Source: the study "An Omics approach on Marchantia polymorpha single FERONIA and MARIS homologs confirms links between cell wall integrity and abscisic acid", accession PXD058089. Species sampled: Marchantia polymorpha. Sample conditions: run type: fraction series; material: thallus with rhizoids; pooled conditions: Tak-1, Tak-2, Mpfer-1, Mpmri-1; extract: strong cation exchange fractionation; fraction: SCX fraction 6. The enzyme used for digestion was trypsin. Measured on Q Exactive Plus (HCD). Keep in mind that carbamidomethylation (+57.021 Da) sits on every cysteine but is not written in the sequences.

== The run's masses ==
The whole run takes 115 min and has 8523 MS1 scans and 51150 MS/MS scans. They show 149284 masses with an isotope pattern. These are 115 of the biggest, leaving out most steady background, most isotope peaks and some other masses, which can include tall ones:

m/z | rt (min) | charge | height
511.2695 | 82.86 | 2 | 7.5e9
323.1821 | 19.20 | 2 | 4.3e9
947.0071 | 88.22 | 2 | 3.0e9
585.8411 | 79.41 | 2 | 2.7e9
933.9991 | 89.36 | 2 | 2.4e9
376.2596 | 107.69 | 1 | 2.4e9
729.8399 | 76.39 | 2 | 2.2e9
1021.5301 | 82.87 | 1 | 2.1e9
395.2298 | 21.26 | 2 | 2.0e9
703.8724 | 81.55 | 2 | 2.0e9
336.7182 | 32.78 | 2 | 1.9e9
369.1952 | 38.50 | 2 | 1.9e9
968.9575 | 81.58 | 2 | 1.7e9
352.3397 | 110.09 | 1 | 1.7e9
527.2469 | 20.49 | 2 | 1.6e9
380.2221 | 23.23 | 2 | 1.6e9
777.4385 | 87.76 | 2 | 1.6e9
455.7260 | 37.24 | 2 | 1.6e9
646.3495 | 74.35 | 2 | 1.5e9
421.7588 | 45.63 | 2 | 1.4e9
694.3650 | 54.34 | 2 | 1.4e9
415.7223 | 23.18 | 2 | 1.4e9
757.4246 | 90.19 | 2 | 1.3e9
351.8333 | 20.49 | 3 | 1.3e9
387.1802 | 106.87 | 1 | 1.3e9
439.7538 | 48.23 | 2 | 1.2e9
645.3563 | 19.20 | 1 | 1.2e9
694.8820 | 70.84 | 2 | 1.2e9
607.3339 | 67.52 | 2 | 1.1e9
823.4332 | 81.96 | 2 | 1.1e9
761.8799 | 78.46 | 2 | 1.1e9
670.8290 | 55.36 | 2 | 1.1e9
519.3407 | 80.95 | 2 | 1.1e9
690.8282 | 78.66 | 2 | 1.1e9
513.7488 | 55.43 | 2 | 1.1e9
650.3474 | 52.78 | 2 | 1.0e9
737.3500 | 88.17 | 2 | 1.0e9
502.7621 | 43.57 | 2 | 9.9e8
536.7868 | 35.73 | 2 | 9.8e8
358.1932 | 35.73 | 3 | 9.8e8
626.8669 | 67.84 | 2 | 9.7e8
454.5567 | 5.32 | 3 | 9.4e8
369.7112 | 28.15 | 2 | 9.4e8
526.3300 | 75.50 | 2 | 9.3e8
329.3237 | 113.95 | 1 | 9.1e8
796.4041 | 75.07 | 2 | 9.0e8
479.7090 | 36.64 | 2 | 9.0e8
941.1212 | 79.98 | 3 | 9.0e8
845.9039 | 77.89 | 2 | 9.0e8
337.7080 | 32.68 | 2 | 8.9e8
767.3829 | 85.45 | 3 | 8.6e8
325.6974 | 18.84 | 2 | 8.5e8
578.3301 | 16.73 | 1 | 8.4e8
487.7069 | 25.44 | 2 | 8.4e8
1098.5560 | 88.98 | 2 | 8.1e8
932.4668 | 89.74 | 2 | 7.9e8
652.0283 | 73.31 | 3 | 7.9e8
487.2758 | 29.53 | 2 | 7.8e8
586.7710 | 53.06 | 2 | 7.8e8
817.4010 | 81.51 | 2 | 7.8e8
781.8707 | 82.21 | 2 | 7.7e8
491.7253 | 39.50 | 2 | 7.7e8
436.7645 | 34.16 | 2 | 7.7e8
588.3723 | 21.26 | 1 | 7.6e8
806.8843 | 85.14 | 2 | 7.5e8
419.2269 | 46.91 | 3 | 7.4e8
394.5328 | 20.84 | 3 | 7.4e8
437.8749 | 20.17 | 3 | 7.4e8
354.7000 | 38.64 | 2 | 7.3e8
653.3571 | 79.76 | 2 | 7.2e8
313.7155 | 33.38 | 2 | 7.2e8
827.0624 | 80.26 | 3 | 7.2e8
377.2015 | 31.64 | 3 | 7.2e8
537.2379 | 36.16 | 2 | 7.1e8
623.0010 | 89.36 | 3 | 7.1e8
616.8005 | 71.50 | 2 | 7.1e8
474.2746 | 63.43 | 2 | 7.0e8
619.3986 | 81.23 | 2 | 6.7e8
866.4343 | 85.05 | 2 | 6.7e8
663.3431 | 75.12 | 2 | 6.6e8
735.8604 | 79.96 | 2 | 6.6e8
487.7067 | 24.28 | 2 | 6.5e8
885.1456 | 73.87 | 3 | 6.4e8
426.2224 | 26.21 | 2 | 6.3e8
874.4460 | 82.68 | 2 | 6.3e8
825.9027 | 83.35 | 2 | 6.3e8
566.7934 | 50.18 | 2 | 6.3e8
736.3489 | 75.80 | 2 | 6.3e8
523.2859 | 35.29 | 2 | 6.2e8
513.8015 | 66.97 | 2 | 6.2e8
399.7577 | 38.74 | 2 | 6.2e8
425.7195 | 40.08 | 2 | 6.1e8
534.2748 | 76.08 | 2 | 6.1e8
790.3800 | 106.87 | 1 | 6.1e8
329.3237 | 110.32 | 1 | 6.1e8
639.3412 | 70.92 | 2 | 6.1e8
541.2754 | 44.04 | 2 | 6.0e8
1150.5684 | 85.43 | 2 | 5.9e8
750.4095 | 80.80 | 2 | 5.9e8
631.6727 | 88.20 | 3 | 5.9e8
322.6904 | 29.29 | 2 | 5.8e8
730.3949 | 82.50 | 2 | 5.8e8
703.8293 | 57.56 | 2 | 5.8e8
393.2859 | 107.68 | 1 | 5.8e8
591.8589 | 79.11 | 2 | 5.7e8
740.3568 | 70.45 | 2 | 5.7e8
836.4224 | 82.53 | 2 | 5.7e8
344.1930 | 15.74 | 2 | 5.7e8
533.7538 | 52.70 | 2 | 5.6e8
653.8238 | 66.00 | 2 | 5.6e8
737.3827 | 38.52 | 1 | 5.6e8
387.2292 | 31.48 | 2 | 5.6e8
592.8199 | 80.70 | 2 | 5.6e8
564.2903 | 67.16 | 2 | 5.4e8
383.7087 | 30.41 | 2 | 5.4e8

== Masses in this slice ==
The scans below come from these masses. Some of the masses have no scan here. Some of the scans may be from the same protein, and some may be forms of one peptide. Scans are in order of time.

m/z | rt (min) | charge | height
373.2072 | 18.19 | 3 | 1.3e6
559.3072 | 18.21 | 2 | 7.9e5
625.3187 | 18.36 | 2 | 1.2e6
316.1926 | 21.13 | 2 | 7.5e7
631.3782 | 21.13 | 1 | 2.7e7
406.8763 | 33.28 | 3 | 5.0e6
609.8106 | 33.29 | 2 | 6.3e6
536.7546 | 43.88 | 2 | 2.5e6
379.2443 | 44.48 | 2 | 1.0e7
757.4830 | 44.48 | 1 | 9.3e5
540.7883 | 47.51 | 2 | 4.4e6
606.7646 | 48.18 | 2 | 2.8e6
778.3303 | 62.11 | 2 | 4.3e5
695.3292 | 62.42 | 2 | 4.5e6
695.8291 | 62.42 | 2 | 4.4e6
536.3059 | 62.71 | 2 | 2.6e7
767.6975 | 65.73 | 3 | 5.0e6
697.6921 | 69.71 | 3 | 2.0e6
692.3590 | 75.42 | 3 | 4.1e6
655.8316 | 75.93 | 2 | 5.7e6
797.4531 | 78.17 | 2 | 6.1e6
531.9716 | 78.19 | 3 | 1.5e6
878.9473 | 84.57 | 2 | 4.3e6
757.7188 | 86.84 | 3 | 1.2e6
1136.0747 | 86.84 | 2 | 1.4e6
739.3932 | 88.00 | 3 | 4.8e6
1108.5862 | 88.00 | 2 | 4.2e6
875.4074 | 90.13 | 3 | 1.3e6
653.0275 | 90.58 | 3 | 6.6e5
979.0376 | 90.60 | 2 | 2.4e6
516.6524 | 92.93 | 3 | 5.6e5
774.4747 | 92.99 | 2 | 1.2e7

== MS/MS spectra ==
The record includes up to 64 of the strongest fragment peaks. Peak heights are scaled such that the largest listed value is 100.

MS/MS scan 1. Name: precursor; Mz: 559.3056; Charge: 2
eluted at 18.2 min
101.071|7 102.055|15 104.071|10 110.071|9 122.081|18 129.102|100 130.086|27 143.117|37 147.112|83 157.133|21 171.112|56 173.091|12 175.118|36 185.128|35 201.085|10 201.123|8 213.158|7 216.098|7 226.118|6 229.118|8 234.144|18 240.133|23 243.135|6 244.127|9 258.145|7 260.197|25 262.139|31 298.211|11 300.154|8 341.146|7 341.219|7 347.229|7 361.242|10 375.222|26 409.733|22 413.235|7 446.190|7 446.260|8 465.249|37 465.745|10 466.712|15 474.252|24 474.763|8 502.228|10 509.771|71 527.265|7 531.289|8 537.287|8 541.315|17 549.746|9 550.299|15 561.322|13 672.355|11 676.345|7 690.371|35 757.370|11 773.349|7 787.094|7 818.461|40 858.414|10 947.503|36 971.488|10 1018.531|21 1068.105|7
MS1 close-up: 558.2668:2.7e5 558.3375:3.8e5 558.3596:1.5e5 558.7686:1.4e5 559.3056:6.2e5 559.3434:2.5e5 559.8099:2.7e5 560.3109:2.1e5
Sequence: VAEKEAETLK
Probability: 0.90
Alternatives: none close
Source protein: Band 7 domain-containing protein (AXG93_1793s1200, A0A176WG14)
Assignments:
129.102  y1-H2O
147.112  y1
509.771  y9 2+
171.112  b2
818.461  y7
465.249  y8-H2O 2+
143.117  a2
947.503  y8
690.371  y6
130.086  y1-NH3
260.197  y2
474.252  y8 2+
240.133  int. EK-H2O
409.733  y7 2+
1018.531  y9
550.299  prec-H2O 2+
102.055  E immonium
561.322  y5
173.091  int. AE-CO
672.355  y6-H2O
757.370  b7
201.085  int. AE
971.488  b9
361.242  y3
858.414  b8
465.745  y8-NH3 2+
300.154  b3
258.145  int. EK

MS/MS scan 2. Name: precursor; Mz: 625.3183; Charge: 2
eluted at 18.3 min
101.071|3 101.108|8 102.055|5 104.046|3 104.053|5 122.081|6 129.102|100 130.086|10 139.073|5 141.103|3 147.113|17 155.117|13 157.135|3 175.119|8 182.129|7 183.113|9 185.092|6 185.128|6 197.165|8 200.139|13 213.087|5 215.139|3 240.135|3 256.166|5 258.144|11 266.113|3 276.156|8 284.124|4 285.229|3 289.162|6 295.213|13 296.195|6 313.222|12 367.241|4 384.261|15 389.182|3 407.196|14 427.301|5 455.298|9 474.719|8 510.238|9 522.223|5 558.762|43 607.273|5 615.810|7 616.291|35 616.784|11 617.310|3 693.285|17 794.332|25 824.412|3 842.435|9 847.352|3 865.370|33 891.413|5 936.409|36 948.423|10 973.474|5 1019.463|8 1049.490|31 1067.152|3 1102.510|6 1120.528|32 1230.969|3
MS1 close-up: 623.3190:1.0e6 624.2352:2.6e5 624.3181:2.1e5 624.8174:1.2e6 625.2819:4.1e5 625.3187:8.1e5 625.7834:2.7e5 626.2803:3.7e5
Sequence: unknown

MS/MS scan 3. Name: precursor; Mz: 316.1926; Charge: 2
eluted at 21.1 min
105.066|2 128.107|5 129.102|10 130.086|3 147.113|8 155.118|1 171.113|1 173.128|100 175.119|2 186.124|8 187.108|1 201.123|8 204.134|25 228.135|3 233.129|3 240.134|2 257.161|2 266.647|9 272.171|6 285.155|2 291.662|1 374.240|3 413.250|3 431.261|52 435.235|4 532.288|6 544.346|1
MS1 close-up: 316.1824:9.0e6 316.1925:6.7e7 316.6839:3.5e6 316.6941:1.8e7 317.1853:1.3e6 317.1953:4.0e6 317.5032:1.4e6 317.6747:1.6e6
Sequence: SIGGLGK
Probability: 0.99
Alternatives: none close
Source protein: DUF538 family protein (AXG93_411s1170, A0A176VHA3)
Assignments:
173.128  a2
431.261  y5
204.134  y2
129.102  y1-H2O
147.113  y1
201.123  b2
186.124  y2-H2O
374.240  y4
228.135  int. IGG
130.086  y1-NH3
285.155  int. GGLG
240.134  b3-H2O
544.346  y6
187.108  y2-NH3
171.113  int. IG

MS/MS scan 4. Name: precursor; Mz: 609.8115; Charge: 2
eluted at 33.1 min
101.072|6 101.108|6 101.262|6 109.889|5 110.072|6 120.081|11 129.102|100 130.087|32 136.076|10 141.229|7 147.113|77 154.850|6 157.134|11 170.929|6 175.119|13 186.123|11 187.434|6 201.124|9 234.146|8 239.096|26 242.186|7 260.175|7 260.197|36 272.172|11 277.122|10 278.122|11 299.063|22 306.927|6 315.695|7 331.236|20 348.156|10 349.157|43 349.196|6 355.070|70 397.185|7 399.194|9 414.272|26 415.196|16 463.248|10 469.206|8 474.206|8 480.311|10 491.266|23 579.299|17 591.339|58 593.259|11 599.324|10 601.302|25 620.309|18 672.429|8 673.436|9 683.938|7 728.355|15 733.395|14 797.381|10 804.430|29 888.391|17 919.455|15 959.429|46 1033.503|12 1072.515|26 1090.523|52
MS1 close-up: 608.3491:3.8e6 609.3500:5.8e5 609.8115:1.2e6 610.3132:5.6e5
Sequence: KGNDALECAIK
Probability: 0.99
Alternatives: none close
Source protein: DUF538 family protein (AXG93_411s1170, A0A176VHA3)
Assignments:
129.102  y1-H2O
147.113  y1
1090.523  y10
959.429  b9
260.197  y2
130.087  y1-NH3
804.430  y7
1072.515  b10
601.302  prec-NH3 2+
491.266  y4
331.236  y3
620.309  y5
888.391  b8
415.196  b4
728.355  b7
919.455  y8
733.395  y6
1033.503  y9
186.123  b2
272.172  a3
599.324  b6
474.206  int. ALEC
469.206  b5-NH3
242.186  y2-H2O
397.185  b4-H2O
101.108  a1

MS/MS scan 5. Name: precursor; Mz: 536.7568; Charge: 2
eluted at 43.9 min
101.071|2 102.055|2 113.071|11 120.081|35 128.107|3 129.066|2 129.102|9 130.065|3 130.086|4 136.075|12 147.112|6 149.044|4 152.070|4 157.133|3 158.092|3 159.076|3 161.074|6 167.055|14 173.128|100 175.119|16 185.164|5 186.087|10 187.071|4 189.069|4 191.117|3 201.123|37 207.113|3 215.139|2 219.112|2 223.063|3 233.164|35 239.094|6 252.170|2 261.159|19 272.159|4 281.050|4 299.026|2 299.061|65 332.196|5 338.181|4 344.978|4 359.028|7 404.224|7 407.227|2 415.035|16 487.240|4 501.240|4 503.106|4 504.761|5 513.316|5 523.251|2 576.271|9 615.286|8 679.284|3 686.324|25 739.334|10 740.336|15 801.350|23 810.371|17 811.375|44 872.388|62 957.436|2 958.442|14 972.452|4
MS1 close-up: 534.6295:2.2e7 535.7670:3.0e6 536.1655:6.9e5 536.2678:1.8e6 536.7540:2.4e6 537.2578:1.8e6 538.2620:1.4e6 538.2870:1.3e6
Sequence: SLADANYYR
Probability: 0.99
Alternatives: none close
Source protein: Band 7 domain-containing protein (AXG93_1793s1200, A0A176WG14)
Assignments:
173.128  a2
872.388  y7
201.123  b2
686.324  y5
801.350  y6
175.119  y1
136.075  Y immonium
615.286  y4
272.159  b3
338.181  y2
501.240  y3
158.092  y1-NH3

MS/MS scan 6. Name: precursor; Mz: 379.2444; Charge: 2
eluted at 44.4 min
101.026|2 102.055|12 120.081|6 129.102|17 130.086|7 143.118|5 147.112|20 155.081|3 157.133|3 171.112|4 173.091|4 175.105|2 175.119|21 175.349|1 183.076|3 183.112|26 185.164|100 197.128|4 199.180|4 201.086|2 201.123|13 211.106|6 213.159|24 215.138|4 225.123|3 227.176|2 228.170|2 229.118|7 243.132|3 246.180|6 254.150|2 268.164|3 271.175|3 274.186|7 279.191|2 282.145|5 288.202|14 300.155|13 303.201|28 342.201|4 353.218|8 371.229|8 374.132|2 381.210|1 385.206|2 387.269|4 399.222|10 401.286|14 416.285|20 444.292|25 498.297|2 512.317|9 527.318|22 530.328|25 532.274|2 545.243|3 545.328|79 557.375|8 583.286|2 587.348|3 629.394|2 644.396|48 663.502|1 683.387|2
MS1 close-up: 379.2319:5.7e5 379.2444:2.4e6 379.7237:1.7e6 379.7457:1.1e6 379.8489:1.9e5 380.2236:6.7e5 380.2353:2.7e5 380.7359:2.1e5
Sequence: LVEIGVK
Probability: 0.99
Alternatives: none close
Source protein: pyruvate decarboxylase (AXG93_488s1160, A0A176W4U7)
Assignments:
185.164  a2
545.328  y5
644.396  y6
303.201  y3
213.159  b2
527.318  y5-H2O
416.285  y4
147.112  y1
129.102  y1-H2O
201.123  int. VE-CO
300.155  int. EIG
102.055  E immonium
399.222  int. VEIG
130.086  y1-NH3
229.118  int. VE
246.180  y2
211.106  int. VE-H2O
143.118  int. IG-CO
282.145  int. EIG-H2O
215.138  int. EI-CO
342.201  b3
171.112  int. IG
243.132  int. EI
225.123  int. EI-H2O
228.170  y2-H2O

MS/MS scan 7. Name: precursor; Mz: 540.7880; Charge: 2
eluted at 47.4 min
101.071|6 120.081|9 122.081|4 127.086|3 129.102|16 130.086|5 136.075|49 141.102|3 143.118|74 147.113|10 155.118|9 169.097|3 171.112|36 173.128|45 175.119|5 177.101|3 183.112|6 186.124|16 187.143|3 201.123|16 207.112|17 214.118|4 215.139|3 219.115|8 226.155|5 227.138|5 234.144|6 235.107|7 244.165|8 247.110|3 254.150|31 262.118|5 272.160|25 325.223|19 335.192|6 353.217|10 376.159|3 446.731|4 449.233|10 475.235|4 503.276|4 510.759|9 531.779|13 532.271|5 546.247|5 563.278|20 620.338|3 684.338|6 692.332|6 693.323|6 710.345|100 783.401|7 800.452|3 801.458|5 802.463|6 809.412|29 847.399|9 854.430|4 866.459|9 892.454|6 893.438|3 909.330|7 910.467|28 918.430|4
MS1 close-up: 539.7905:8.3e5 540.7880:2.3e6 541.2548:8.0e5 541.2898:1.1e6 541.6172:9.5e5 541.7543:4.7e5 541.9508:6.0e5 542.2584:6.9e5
Sequence: GLTVFNNTSK
Probability: 0.99
Alternatives: none close
Source protein: uridine nucleosidase (MARPO_0013s0094, A0A2R6XID3)
Assignments:
710.345  y6
143.118  a2
173.128  int. TV-CO
171.112  b2
254.150  b3-H2O
809.412  y7
910.467  y8
272.160  b3
563.278  y5
201.123  int. TV
129.102  y1-H2O
531.779  prec-H2O 2+
353.217  b4-H2O
449.233  y4
147.113  y1
120.081  F immonium
244.165  a3
892.454  y8-H2O
335.192  y3
234.144  y2
183.112  int. TV-H2O
692.332  y6-H2O
693.323  y6-NH3
546.247  y5-NH3
532.271  prec-NH3 2+
262.118  int. FN
130.086  y1-NH3
446.731  y8-H2O 2+
893.438  y8-NH3
187.143  int. LT-CO
376.159  int. FNN
215.139  int. LT

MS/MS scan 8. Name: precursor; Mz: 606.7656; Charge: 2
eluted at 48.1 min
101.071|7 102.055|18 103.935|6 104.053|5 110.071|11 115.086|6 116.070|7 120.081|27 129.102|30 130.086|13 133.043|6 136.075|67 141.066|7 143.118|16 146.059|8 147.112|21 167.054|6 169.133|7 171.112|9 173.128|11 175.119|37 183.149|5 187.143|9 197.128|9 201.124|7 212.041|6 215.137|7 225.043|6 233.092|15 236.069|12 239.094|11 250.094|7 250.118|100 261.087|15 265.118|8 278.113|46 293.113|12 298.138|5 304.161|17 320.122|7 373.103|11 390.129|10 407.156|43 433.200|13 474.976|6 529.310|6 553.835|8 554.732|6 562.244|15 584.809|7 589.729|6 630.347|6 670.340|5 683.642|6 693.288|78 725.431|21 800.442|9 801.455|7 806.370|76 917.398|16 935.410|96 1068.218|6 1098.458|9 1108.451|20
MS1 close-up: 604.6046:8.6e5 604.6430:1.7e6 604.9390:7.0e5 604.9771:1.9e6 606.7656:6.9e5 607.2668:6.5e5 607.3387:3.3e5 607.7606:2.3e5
Sequence: NYEIMEEER
Probability: 0.99
Alternatives: none close
Source protein: Band 7 domain-containing protein (AXG93_1793s1200, A0A176WG14)
Assignments:
250.118  a2
935.410  y7
693.288  y5
806.370  y6
136.075  Y immonium
278.113  b2
407.156  b3
175.119  y1
102.055  E immonium
304.161  y2
917.398  y7-H2O
562.244  y4
261.087  b2-NH3
433.200  y3
293.113  int. YE
390.129  b3-NH3
265.118  int. YE-CO
104.053  M immonium

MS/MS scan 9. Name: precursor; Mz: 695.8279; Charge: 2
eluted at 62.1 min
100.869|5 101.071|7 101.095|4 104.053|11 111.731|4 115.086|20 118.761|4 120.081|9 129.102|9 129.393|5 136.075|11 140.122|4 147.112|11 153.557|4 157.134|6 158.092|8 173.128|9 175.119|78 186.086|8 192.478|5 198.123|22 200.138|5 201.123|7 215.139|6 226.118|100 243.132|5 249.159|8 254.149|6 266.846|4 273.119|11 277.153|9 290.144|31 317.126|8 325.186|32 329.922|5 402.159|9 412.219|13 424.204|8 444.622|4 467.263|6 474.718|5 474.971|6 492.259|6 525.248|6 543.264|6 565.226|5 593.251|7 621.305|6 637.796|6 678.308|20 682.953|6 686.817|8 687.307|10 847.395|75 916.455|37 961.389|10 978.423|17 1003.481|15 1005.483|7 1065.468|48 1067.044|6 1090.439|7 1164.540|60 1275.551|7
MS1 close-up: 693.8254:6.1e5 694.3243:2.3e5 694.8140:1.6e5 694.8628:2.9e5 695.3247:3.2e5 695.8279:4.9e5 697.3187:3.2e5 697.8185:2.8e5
Sequence: PQVSMPEESMVR via the M+1 peak
Probability: 0.99
Alternatives: none close
Source protein: uridine nucleosidase (MARPO_0013s0094, A0A2R6XID3)
Assignments:
226.118  b2
175.119  y1
847.395  y7
1164.540  y10
1065.468  y9
325.186  b3
198.123  a2
978.423  y8
412.219  b4
104.053  M immonium
686.817  prec-NH3 2+
158.092  y1-NH3
424.204  y7 2+
1275.551  y11-NH3
101.071  Q immonium
543.264  b5
525.248  b5-H2O
492.259  y4
637.796  y11-H2O 2+
621.305  y5

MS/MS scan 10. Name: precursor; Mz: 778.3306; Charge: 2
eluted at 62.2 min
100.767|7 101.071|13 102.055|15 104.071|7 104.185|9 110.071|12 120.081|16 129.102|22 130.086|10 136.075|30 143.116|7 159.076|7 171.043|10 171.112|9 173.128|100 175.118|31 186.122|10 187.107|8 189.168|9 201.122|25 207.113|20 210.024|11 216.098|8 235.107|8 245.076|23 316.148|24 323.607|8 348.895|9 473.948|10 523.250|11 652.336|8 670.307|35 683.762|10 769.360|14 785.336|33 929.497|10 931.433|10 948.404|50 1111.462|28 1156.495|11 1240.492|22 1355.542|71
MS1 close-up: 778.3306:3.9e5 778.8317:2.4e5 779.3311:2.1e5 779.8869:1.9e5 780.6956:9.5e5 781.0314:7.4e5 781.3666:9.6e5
Sequence: TVDEYYDFSSSSR
Probability: 0.99
Alternatives: none close
Source protein: AB hydrolase-1 domain-containing protein (Mp_7g04290, A0AAF6BW13)
Assignments:
173.128  a2
1355.542  y11
948.404  y8
670.307  y6
785.336  y7
175.118  y1
136.075  Y immonium
1111.462  y9
201.122  b2
316.148  b3
245.076  int. DE
1240.492  y10
207.113  int. FS-CO
120.081  F immonium
102.055  E immonium
523.250  y5
235.107  int. FS

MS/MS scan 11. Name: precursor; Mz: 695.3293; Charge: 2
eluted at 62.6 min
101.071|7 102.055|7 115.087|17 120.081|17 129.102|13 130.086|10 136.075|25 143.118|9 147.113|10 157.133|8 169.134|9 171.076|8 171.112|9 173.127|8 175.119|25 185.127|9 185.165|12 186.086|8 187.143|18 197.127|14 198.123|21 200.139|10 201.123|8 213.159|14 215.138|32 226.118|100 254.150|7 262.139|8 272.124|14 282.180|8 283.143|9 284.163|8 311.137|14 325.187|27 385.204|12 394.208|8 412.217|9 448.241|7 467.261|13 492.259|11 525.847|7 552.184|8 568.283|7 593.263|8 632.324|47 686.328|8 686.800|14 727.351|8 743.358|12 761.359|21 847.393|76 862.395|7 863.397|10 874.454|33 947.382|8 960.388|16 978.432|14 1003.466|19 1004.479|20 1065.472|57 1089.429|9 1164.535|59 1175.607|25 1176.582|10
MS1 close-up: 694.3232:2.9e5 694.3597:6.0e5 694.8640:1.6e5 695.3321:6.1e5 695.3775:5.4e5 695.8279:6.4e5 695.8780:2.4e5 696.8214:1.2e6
Sequence: PQVSMPEESMVR
Probability: 0.99
Alternatives: none close
Source protein: uridine nucleosidase (MARPO_0013s0094, A0A2R6XID3)
Assignments:
226.118  b2
847.393  y7
1164.535  y10
1065.472  y9
325.187  b3
175.119  y1
198.123  a2
978.432  y8
492.259  y4
412.217  b4
394.208  b4-H2O
686.328  prec-H2O 2+
102.055  E immonium
101.071  Q immonium

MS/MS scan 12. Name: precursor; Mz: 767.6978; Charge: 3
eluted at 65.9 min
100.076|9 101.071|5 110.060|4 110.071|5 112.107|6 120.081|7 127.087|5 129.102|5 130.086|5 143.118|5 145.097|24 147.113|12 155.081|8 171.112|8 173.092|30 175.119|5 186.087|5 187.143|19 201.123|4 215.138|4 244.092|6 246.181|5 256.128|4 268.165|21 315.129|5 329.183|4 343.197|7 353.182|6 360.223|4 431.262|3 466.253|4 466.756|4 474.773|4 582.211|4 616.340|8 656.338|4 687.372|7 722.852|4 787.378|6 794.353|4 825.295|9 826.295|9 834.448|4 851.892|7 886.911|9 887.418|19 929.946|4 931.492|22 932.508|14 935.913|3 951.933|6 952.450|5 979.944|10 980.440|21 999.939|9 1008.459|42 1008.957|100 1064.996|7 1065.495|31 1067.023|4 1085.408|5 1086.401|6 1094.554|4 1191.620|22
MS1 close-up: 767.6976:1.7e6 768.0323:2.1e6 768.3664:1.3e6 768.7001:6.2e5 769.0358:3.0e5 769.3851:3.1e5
Sequence: ATLGGEAEEDHPYPFAGQANVK
Probability: 0.99
Alternatives: none close
Source protein: Peptidase S9 prolyl oligopeptidase catalytic domain-containing protein (Mp_1g05350, A0AAF6ALS1)
Assignments:
1008.957  y19 2+ isotope
1008.459  y19 2+
173.092  b2
145.097  a2
1191.620  y11
931.492  y9
268.165  b3-H2O
980.440  y18 2+ isotope
187.143  int. TL-CO
147.113  y1
979.944  y18 2+
999.939  y19-NH3 2+
886.911  y16 2+
171.112  int. LG
155.081  b2-H2O
616.340  y6
687.372  y7
343.197  b4
120.081  F immonium
1064.996  y20 2+
244.092  int. GGE
101.071  Q immonium
246.181  y2
143.118  int. LG-CO
129.102  y1-H2O
315.129  int. GGEA
130.086  y1-NH3
110.071  H immonium
186.087  int. GQ
360.223  y3
466.756  y9 2+ isotope
466.253  y9 2+
1094.554  y10
834.448  y8
215.138  int. TL
329.183  int. TLGG
431.262  y4
935.913  b18 2+

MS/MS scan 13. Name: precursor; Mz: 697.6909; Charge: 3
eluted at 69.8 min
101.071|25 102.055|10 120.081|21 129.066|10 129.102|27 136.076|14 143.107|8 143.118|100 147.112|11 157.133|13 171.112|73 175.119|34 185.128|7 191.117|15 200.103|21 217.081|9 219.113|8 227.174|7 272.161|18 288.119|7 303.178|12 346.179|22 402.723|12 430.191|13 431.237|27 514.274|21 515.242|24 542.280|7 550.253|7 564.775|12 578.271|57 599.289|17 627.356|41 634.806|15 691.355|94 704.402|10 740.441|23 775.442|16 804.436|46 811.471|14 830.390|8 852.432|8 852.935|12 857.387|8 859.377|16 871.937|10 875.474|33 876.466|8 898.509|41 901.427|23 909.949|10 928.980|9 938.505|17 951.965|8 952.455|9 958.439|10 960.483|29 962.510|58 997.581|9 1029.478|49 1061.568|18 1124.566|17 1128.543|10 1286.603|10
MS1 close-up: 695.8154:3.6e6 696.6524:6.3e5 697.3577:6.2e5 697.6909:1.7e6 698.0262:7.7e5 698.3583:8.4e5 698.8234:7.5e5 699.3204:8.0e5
Sequence: AVTDAEKDAQVSAILM(+15.99)QQR via the M+1 peak
Probability: 0.99
Alternatives: none close
Source protein: Band 7 domain-containing protein (AXG93_1793s1200, A0A176WG14)
Assignments:
143.118  a2
691.355  y5
171.112  b2
962.510  y8
578.271  y4
1029.478  b10
804.436  y6
898.509  y8-CH4SO
627.356  y5-CH4SO
175.119  y1
875.474  y7
960.483  y17 2+
431.237  y3
101.071  Q immonium
515.242  b10 2+
740.441  y6-CH4SO
901.427  b9
346.179  y5 2+
514.274  y4-CH4SO
200.103  int. AQ
1061.568  y9
272.161  b3
599.289  b12-H2O 2+
634.806  b13-H2O 2+
157.133  int. AI-CO
402.723  y6 2+
303.178  y2
852.935  y15 2+ isotope
564.775  b11 2+
1286.603  b13
1128.543  b11
102.055  E immonium
909.949  y16 2+
217.081  int. TD
997.581  y9-CH4SO
852.432  y15 2+
830.390  b8
951.965  y17-NH3 2+
227.174  int. IL
288.119  int. TDA
185.128  int. AI

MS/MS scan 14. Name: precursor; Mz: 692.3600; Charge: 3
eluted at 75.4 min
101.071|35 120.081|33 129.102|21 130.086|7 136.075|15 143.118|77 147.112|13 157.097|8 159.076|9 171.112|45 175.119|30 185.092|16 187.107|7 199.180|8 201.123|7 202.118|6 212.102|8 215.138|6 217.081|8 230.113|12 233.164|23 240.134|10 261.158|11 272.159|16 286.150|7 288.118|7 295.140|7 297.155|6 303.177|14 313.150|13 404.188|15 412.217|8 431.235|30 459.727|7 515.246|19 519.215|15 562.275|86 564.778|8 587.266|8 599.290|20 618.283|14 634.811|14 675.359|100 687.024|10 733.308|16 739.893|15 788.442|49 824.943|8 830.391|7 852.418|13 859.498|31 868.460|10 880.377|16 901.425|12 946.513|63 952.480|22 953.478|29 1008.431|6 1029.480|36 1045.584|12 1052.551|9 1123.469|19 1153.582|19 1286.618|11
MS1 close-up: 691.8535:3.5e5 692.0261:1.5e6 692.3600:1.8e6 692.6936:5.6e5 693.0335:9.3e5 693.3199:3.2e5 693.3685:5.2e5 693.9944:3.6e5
Sequence: AVTDAEKDAQVSAILMQQR via the M+1 peak
Probability: 0.99
Alternatives: none close
Source protein: Band 7 domain-containing protein (AXG93_1793s1200, A0A176WG14)
Assignments:
675.359  y5
562.275  y4
143.118  a2
946.513  y8
788.442  y6
171.112  b2
1029.480  b10
101.071  Q immonium
175.119  y1
431.235  y3
952.480  y17 2+
599.290  b12-H2O 2+
515.246  b10 2+
272.159  b3
303.177  y2
634.811  b13-H2O 2+
1045.584  y9
901.425  b9
1286.618  b13
159.076  int. SA
217.081  int. TD
587.266  b6
564.778  b11 2+
286.150  y2-NH3
201.123  int. VT
187.107  int. VS
288.118  int. TDA
830.391  b8

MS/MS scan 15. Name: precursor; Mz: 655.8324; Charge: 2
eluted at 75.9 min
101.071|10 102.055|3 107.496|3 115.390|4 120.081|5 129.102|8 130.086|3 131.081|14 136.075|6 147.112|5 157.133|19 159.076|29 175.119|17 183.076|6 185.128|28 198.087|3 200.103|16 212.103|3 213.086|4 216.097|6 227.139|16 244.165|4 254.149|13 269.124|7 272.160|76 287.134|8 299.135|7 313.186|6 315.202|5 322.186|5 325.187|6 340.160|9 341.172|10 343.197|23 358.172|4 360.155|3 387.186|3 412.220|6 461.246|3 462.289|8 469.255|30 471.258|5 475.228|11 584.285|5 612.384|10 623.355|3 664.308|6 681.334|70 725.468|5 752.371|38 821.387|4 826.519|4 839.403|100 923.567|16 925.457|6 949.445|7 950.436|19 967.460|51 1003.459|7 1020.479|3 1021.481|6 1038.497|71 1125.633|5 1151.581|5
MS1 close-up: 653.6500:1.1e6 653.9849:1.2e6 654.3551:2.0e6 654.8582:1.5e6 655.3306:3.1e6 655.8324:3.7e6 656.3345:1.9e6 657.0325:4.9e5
Sequence: SAIAQSAPDFFR via the M+1 peak
Probability: 0.99
Alternatives: none close
Source protein: uridine nucleosidase (MARPO_0013s0094, A0A2R6XID3)
Assignments:
839.403  y7
272.160  b3
1038.497  y9
681.334  y5
967.460  y8
752.371  y6
469.255  y3
159.076  b2
185.128  int. AI
343.197  b4
950.436  y8-NH3
157.133  int. AI-CO
175.119  y1
200.103  int. AQ
131.081  a2
254.149  b3-H2O
475.228  y8-H2O 2+
101.071  Q immonium
287.134  int. AQS
949.445  y8-H2O
269.124  int. AQS-H2O
1021.481  y9-NH3
664.308  y5-NH3
325.187  b4-H2O
313.186  int. IAQ
216.097  int. QS
322.186  y2
120.081  F immonium
315.202  a4
584.285  y4
1151.581  y10
471.258  b5
358.172  int. AQSA
821.387  y7-H2O
213.086  int. PD
244.165  a3
198.087  int. QS-H2O
360.155  int. PDF
1020.479  y9-H2O

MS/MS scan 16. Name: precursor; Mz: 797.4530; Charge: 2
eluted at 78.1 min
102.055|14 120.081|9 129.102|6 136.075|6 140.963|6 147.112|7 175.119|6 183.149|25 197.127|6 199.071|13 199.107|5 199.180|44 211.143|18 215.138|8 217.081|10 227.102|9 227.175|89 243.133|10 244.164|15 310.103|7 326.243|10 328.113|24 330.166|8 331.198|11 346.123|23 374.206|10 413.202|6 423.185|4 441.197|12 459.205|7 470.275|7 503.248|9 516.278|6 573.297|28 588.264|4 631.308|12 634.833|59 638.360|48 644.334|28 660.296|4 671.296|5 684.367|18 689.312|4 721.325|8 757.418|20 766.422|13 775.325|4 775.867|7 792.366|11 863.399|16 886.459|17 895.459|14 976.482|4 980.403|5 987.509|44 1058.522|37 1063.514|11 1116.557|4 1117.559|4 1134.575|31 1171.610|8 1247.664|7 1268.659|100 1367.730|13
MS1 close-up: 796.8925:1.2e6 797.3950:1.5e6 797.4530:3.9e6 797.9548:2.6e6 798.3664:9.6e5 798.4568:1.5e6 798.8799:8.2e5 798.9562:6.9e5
Sequence: IIVPIYEQPAPTPR
Probability: 0.99
Alternatives: none close
Source protein: Peptidase S9 prolyl oligopeptidase catalytic domain-containing protein (Mp_1g05350, A0AAF6ALS1)
Assignments:
1268.659  y11
227.175  b2
634.833  y11 2+
638.360  y6
199.180  a2
1058.522  y9
183.149  int. PI-CO
211.143  int. PI
684.367  y12 2+
102.055  E immonium
895.459  y8
1367.730  y12
766.422  y7
631.308  int. PIYEQ
326.243  b3
374.206  int. PIY
503.248  int. PIYE
1171.610  y10
470.275  y4
136.075  Y immonium
175.119  y1
197.127  int. VP
199.107  int. PT

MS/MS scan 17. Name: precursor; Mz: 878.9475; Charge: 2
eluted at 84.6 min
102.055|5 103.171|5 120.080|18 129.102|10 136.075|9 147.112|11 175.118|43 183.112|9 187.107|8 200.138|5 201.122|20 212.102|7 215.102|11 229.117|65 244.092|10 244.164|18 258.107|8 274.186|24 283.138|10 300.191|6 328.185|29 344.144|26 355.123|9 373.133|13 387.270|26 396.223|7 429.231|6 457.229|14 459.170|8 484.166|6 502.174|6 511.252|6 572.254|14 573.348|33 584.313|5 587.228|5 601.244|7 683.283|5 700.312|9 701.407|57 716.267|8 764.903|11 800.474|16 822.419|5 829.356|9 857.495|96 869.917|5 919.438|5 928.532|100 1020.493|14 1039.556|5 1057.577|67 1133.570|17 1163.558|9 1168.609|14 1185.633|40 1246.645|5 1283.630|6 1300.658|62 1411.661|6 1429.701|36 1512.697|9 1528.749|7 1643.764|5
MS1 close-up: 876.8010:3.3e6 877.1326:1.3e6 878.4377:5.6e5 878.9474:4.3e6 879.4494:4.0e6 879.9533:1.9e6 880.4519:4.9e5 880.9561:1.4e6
Sequence: IDVEDQEAGVQWLVR
Probability: 0.99
Alternatives: none close
Source protein: Peptidase S9 prolyl oligopeptidase catalytic domain-containing protein (Mp_1g05350, A0AAF6ALS1)
Assignments:
928.532  y8
857.495  y7
1057.577  y9
229.117  b2
1300.658  y11
701.407  y5
175.118  y1
1185.633  y10
1429.701  y12
573.348  y4
328.185  b3
387.270  y3
344.144  int. DVE
274.186  y2
201.122  a2
800.474  y6
1168.609  y10-NH3
572.254  b5
457.229  b4
373.133  int. EDQ
215.102  int. DV
244.092  int. DQ
355.123  int. EDQ-H2O
829.356  b7
700.312  b6
258.107  int. QE
459.170  int. DVED
187.107  int. DV-CO
1283.630  y11-NH3
300.191  a3
429.231  a4
502.174  int. EDQE
102.055  E immonium
584.313  y10-H2O 2+
1039.556  y9-H2O
683.283  b6-NH3

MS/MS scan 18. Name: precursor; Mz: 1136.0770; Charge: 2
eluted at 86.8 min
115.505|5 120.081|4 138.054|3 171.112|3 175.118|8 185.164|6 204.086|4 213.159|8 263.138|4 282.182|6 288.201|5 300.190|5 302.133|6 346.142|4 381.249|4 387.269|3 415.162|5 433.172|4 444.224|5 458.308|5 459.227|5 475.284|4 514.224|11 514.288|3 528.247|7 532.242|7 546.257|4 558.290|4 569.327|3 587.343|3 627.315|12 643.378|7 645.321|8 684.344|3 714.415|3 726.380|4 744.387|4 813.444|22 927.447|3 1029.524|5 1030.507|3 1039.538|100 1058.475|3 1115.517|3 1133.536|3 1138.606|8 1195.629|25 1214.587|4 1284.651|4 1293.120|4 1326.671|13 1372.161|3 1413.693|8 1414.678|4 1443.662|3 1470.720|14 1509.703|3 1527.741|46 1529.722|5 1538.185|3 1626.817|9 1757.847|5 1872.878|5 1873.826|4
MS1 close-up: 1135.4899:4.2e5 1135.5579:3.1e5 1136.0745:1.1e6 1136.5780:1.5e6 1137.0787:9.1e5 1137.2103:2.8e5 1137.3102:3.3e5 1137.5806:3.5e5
Sequence: LVSVDMVGGSMGVPEPEEAVIR
Probability: 0.99
Alternatives: none close
Source protein: AB hydrolase-1 domain-containing protein (Mp_7g04290, A0AAF6BW13)
Assignments:
1039.538  y9
1527.741  y15
1195.629  y11
813.444  y7
1470.720  y14
1326.671  y12
627.315  b6-H2O
1626.817  y16
175.118  y1
213.159  b2
645.321  b6
1413.693  y13
1138.606  y10
302.133  int. SVD
185.164  a2
282.182  b3-H2O
1872.878  y18
1757.847  y17
300.190  b3
288.201  y2
458.308  y4
726.380  b7-H2O
433.172  int. SVDM
346.142  int. VDM
1214.587  b13-H2O
744.387  b7
381.249  b4-H2O
171.112  int. AV
587.343  y5
514.288  b5
1115.517  b12-H2O
1133.536  b12
387.269  y3

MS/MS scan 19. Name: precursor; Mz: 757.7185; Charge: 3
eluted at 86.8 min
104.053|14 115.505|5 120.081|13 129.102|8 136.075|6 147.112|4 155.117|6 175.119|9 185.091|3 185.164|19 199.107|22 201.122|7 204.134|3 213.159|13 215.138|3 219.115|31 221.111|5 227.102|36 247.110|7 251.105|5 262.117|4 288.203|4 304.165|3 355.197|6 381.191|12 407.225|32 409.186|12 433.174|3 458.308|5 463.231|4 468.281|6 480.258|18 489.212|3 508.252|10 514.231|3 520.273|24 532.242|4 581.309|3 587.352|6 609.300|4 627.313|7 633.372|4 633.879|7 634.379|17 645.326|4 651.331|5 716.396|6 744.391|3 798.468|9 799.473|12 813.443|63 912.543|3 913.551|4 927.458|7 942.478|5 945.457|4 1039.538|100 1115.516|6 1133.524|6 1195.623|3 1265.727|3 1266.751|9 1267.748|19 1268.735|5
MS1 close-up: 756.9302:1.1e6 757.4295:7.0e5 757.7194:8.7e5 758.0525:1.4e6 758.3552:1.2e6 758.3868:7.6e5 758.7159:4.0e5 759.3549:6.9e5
The same neutral mass as scan 18, in a different charge state and at about the same time. The peaks in common include scan 18's b12, y1, y2, y4, y5, y7, y9 and y11.
Sequence: LVSVDMVGGSMGVPEPEEAVIR
Probability: 0.99
Alternatives: none close
Source protein: AB hydrolase-1 domain-containing protein (Mp_7g04290, A0AAF6BW13)
Assignments:
1039.538  y9
813.443  y7
227.102  int. PE
407.225  y7 2+
520.273  y9 2+
199.107  int. PE-CO
185.164  a2
104.053  M immonium
213.159  b2
175.119  y1
927.458  b10-H2O
627.313  b6-H2O
587.352  y5
716.396  y6
1115.516  b12-H2O
1133.524  b12
942.478  y8
458.308  y4
463.231  y8-NH3 2+
288.203  y2
645.326  b6
945.457  b10
744.391  b7
1195.623  y11
433.174  int. SVDM

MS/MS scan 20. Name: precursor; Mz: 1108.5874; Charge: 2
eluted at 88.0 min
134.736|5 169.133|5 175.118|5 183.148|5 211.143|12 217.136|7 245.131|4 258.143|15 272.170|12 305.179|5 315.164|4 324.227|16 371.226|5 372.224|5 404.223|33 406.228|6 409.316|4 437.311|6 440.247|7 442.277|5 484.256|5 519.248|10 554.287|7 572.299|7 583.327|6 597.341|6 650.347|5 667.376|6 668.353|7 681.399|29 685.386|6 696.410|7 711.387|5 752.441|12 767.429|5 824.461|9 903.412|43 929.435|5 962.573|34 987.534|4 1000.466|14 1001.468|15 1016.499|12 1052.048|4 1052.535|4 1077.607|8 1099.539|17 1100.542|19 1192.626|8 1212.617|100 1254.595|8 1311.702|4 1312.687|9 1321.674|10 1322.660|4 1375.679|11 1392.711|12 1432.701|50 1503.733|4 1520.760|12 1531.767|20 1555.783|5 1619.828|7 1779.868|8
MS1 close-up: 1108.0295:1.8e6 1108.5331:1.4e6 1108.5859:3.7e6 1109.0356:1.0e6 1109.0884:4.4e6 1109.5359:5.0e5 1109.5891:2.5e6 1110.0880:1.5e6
Sequence: IPLLCVQAEDDPIAPAAGIPR
Probability: 0.99
Alternatives: none close
Source protein: AB hydrolase-1 domain-containing protein (Mp_7g04290, A0AAF6BW13)
Assignments:
962.573  y10
681.399  y7
324.227  b3
1392.711  y14
1520.760  y15
752.441  y8
272.170  y2
211.143  b2
1375.679  y14-NH3
1321.674  y13
824.461  b7
1254.595  b11
1077.607  y11
1192.626  y12
1779.868  y17
696.410  b6
1619.828  y16
597.341  b5
437.311  b4
583.327  int. PLLCV
175.118  y1
183.148  a2
711.387  int. PLLCVQ
484.256  int. PLLC
442.277  y4
1052.048  y20 2+
1503.733  y15-NH3
409.316  a4
Probable second peptide in the scan: LMEEGTNEVIVADNFFTGTK, charge 2, m/z 1108.03; its peaks: b2 245.131, y3 305.179, y4 406.228, y8 929.435, y9 1000.466, y10 1099.539, y11 1212.617

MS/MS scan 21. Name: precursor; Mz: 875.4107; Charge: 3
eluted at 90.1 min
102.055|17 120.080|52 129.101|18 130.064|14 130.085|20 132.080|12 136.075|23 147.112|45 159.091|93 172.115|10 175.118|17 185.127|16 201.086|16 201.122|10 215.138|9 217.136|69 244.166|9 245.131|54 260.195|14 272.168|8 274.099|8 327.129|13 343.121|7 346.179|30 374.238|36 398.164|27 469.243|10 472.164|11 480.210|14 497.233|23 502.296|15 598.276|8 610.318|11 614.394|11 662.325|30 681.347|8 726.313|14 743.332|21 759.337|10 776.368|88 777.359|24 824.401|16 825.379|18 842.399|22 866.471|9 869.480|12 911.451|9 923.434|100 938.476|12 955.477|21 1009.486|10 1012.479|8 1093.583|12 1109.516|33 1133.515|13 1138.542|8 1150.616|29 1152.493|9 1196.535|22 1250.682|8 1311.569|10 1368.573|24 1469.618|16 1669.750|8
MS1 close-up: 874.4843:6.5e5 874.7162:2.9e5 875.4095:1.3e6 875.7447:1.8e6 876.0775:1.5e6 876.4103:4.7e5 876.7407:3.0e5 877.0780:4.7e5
Sequence: MLTPDNAVLAETGDSWFNCQNLK
Probability: 0.99
Alternatives: none close
Source protein: pyruvate decarboxylase (AXG93_488s1160, A0A176W4U7)
Assignments:
923.434  y7
159.091  W immonium
776.368  y6
217.136  a2
245.131  b2
120.080  F immonium
147.112  y1
374.238  y3
1109.516  y8
346.179  b3
662.325  y5
398.164  int. PDNA
1368.573  y11
497.233  int. PDNAV
1196.535  y9
842.399  b8
743.332  b7
955.477  b9
130.085  y1-NH3
129.101  y1-H2O
825.379  b8-NH3
102.055  E immonium
185.127  int. LA
1469.618  y12
201.086  int. AE
824.401  b8-H2O
502.296  y4
260.195  y2
726.313  b7-NH3
327.129  int. PDN
610.318  int. PDNAVL
1311.569  y10
1009.486  b10-NH3
759.337  y6-NH3
215.138  int. LT
274.099  int. TGD
1138.542  b11-NH3

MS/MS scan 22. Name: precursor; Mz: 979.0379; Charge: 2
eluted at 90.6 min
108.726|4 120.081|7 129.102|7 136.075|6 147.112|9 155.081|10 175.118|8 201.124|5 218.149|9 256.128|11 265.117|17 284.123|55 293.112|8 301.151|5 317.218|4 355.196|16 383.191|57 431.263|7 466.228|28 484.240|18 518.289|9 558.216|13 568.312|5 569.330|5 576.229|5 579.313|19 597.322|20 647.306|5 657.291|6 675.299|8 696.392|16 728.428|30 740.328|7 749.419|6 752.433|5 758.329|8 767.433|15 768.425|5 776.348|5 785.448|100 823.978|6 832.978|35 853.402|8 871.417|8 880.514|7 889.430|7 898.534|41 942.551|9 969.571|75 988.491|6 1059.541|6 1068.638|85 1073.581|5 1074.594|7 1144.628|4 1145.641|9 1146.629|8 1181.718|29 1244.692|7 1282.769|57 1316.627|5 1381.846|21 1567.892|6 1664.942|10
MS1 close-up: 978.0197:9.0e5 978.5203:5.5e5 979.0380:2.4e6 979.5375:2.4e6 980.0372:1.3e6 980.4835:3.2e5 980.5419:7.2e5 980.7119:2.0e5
Sequence: EYPGEVTIVALGPLSNVAK
Probability: 0.99
Alternatives: none close
Source protein: uridine nucleosidase (MARPO_0013s0094, A0A2R6XID3)
Assignments:
785.448  y8
1068.638  y11
969.571  y10
1282.769  y13
383.191  int. PGEV
284.123  int. PGE
898.534  y9
832.978  y17 2+
728.428  y7
1181.718  y12
1381.846  y14
597.322  int. PGEVTI
484.240  int. PGEVT
265.117  a2
355.196  int. GPLS
767.433  y8-H2O
558.216  b5-H2O
1664.942  y17
155.081  int. PG
147.112  y1
218.149  y2
518.289  y5
675.299  b6
758.329  b7-H2O
293.112  b2
871.417  b8-H2O
431.263  y4
889.430  b8
880.514  y9-H2O
129.102  y1-H2O
1059.541  b10
1567.892  y16
657.291  b6-H2O
823.978  y17-H2O 2+
136.075  Y immonium
988.491  b9
768.425  y8-NH3
576.229  b5
776.348  b7
201.124  y2-NH3
301.151  int. SNV
647.306  a6
317.218  y3

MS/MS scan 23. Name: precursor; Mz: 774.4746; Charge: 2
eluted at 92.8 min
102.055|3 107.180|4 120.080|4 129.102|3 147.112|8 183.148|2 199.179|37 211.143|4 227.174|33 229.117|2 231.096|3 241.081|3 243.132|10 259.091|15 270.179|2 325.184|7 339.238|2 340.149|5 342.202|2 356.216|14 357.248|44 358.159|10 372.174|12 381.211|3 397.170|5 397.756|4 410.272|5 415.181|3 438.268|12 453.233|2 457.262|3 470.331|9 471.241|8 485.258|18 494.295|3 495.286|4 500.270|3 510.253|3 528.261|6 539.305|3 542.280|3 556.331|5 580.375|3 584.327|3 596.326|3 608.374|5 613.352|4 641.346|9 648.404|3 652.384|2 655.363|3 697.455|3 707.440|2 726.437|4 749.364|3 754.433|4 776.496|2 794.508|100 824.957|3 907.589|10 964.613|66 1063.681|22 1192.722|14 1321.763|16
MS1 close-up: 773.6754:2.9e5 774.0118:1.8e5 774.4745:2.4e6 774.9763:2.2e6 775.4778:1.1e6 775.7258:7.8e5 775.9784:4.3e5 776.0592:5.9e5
Sequence: LLEEVGLPGGLLPLK
Probability: 0.99
Alternatives: none close
Source protein: DUF538 family protein (AXG93_411s1170, A0A176VHA3)
Assignments:
794.508  y8
964.613  y10
357.248  y3
199.179  a2
227.174  b2
1063.681  y11
485.258  b4
1321.763  y13
259.091  int. EE
1192.722  y12
356.216  b3
372.174  int. LEE
438.268  int. PGGLL
243.132  int. LE
907.589  y9
358.159  int. EEV
641.346  b6
470.331  y4
471.241  int. LEEV
147.112  y1
325.184  int. GLPG
556.331  a5
340.149  int. EEV-H2O
613.352  a6
211.143  int. LP
754.433  b7
397.756  y8 2+
726.437  a7
129.102  y1-H2O
241.081  int. EE-H2O
102.055  E immonium
697.455  y7
415.181  int. EEVG
584.327  b5
457.262  a4
231.096  int. EE-CO
229.117  int. EV
652.384  y13-H2O 2+
270.179  int. VGL
339.238  y3-H2O
183.148  int. LP-CO

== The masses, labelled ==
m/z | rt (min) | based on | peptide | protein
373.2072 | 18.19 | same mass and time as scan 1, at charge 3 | VAEKEAETLK | Band 7 domain-containing protein (A0A176WG14)
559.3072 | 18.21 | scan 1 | VAEKEAETLK | Band 7 domain-containing protein (A0A176WG14)
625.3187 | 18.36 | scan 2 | unknown | -
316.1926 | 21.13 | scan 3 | SIGGLGK | DUF538 family protein (A0A176VHA3)
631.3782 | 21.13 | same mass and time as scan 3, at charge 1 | SIGGLGK | DUF538 family protein (A0A176VHA3)
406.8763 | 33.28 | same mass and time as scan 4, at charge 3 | KGNDALECAIK | DUF538 family protein (A0A176VHA3)
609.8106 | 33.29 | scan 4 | KGNDALECAIK | DUF538 family protein (A0A176VHA3)
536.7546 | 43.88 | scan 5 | SLADANYYR | Band 7 domain-containing protein (A0A176WG14)
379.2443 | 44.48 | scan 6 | LVEIGVK | pyruvate decarboxylase (A0A176W4U7)
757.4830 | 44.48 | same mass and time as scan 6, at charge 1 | LVEIGVK | pyruvate decarboxylase (A0A176W4U7)
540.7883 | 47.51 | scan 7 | GLTVFNNTSK | uridine nucleosidase (A0A2R6XID3)
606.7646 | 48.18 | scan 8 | NYEIMEEER | Band 7 domain-containing protein (A0A176WG14)
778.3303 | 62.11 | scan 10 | TVDEYYDFSSSSR | AB hydrolase-1 domain-containing protein (A0AAF6BW13)
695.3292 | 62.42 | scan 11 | PQVSMPEESMVR | uridine nucleosidase (A0A2R6XID3)
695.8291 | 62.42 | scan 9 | PQVSMPEESMVR via the M+1 peak | uridine nucleosidase (A0A2R6XID3)
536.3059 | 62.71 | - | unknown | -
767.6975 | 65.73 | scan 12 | ATLGGEAEEDHPYPFAGQANVK | Peptidase S9 prolyl oligopeptidase catalytic domain-containing protein (A0AAF6ALS1)
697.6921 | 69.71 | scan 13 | AVTDAEKDAQVSAILM(+15.99)QQR via the M+1 peak | Band 7 domain-containing protein (A0A176WG14)
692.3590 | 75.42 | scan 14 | AVTDAEKDAQVSAILMQQR via the M+1 peak | Band 7 domain-containing protein (A0A176WG14)
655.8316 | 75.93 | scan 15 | SAIAQSAPDFFR via the M+1 peak | uridine nucleosidase (A0A2R6XID3)
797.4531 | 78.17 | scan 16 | IIVPIYEQPAPTPR | Peptidase S9 prolyl oligopeptidase catalytic domain-containing protein (A0AAF6ALS1)
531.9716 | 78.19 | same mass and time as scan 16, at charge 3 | IIVPIYEQPAPTPR | Peptidase S9 prolyl oligopeptidase catalytic domain-containing protein (A0AAF6ALS1)
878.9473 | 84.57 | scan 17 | IDVEDQEAGVQWLVR | Peptidase S9 prolyl oligopeptidase catalytic domain-containing protein (A0AAF6ALS1)
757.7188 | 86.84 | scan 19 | LVSVDMVGGSMGVPEPEEAVIR | AB hydrolase-1 domain-containing protein (A0AAF6BW13)
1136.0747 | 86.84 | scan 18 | LVSVDMVGGSMGVPEPEEAVIR | AB hydrolase-1 domain-containing protein (A0AAF6BW13)
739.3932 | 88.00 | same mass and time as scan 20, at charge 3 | IPLLCVQAEDDPIAPAAGIPR | AB hydrolase-1 domain-containing protein (A0AAF6BW13)
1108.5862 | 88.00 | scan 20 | IPLLCVQAEDDPIAPAAGIPR | AB hydrolase-1 domain-containing protein (A0AAF6BW13)
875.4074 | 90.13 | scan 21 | MLTPDNAVLAETGDSWFNCQNLK | pyruvate decarboxylase (A0A176W4U7)
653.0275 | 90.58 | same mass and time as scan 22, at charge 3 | EYPGEVTIVALGPLSNVAK | uridine nucleosidase (A0A2R6XID3)
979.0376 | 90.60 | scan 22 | EYPGEVTIVALGPLSNVAK | uridine nucleosidase (A0A2R6XID3)
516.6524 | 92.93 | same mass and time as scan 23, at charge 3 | LLEEVGLPGGLLPLK | DUF538 family protein (A0A176VHA3)
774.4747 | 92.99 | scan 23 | LLEEVGLPGGLLPLK | DUF538 family protein (A0A176VHA3)

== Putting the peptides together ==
- Scans 1, 5, 8, 13 and 14: 4 peptides of Band 7 domain-containing protein (AXG93_1793s1200, A0A176WG14). These scans cover residues 241-249, 261-270, 273-291 and 315-323 of its 384 residues.
- Scans 3, 4 and 23: 3 peptides of DUF538 family protein (AXG93_411s1170, A0A176VHA3). These scans cover residues 159-184 and 266-272 of its 283 residues.
- Scans 6 and 21: 2 peptides of pyruvate decarboxylase (AXG93_488s1160, A0A176W4U7). These scans cover residues 66-72 and 434-456 of its 620 residues.
- Scans 7, 9, 11, 15 and 22: 4 peptides of uridine nucleosidase (MARPO_0013s0094, A0A2R6XID3). These scans cover residues 2-13, 113-124, 129-147 and 286-295 of its 331 residues.
- Scans 10, 18, 19 and 20: 3 peptides of AB hydrolase-1 domain-containing protein (Mp_7g04290, A0AAF6BW13). These scans cover residues 400-412, 419-439 and 507-528 of its 528 residues.
- Scans 12, 16 and 17: 3 peptides of Peptidase S9 prolyl oligopeptidase catalytic domain-containing protein (Mp_1g05350, A0AAF6ALS1). These scans cover residues 267-288, 503-516 and 619-633 of its 778 residues.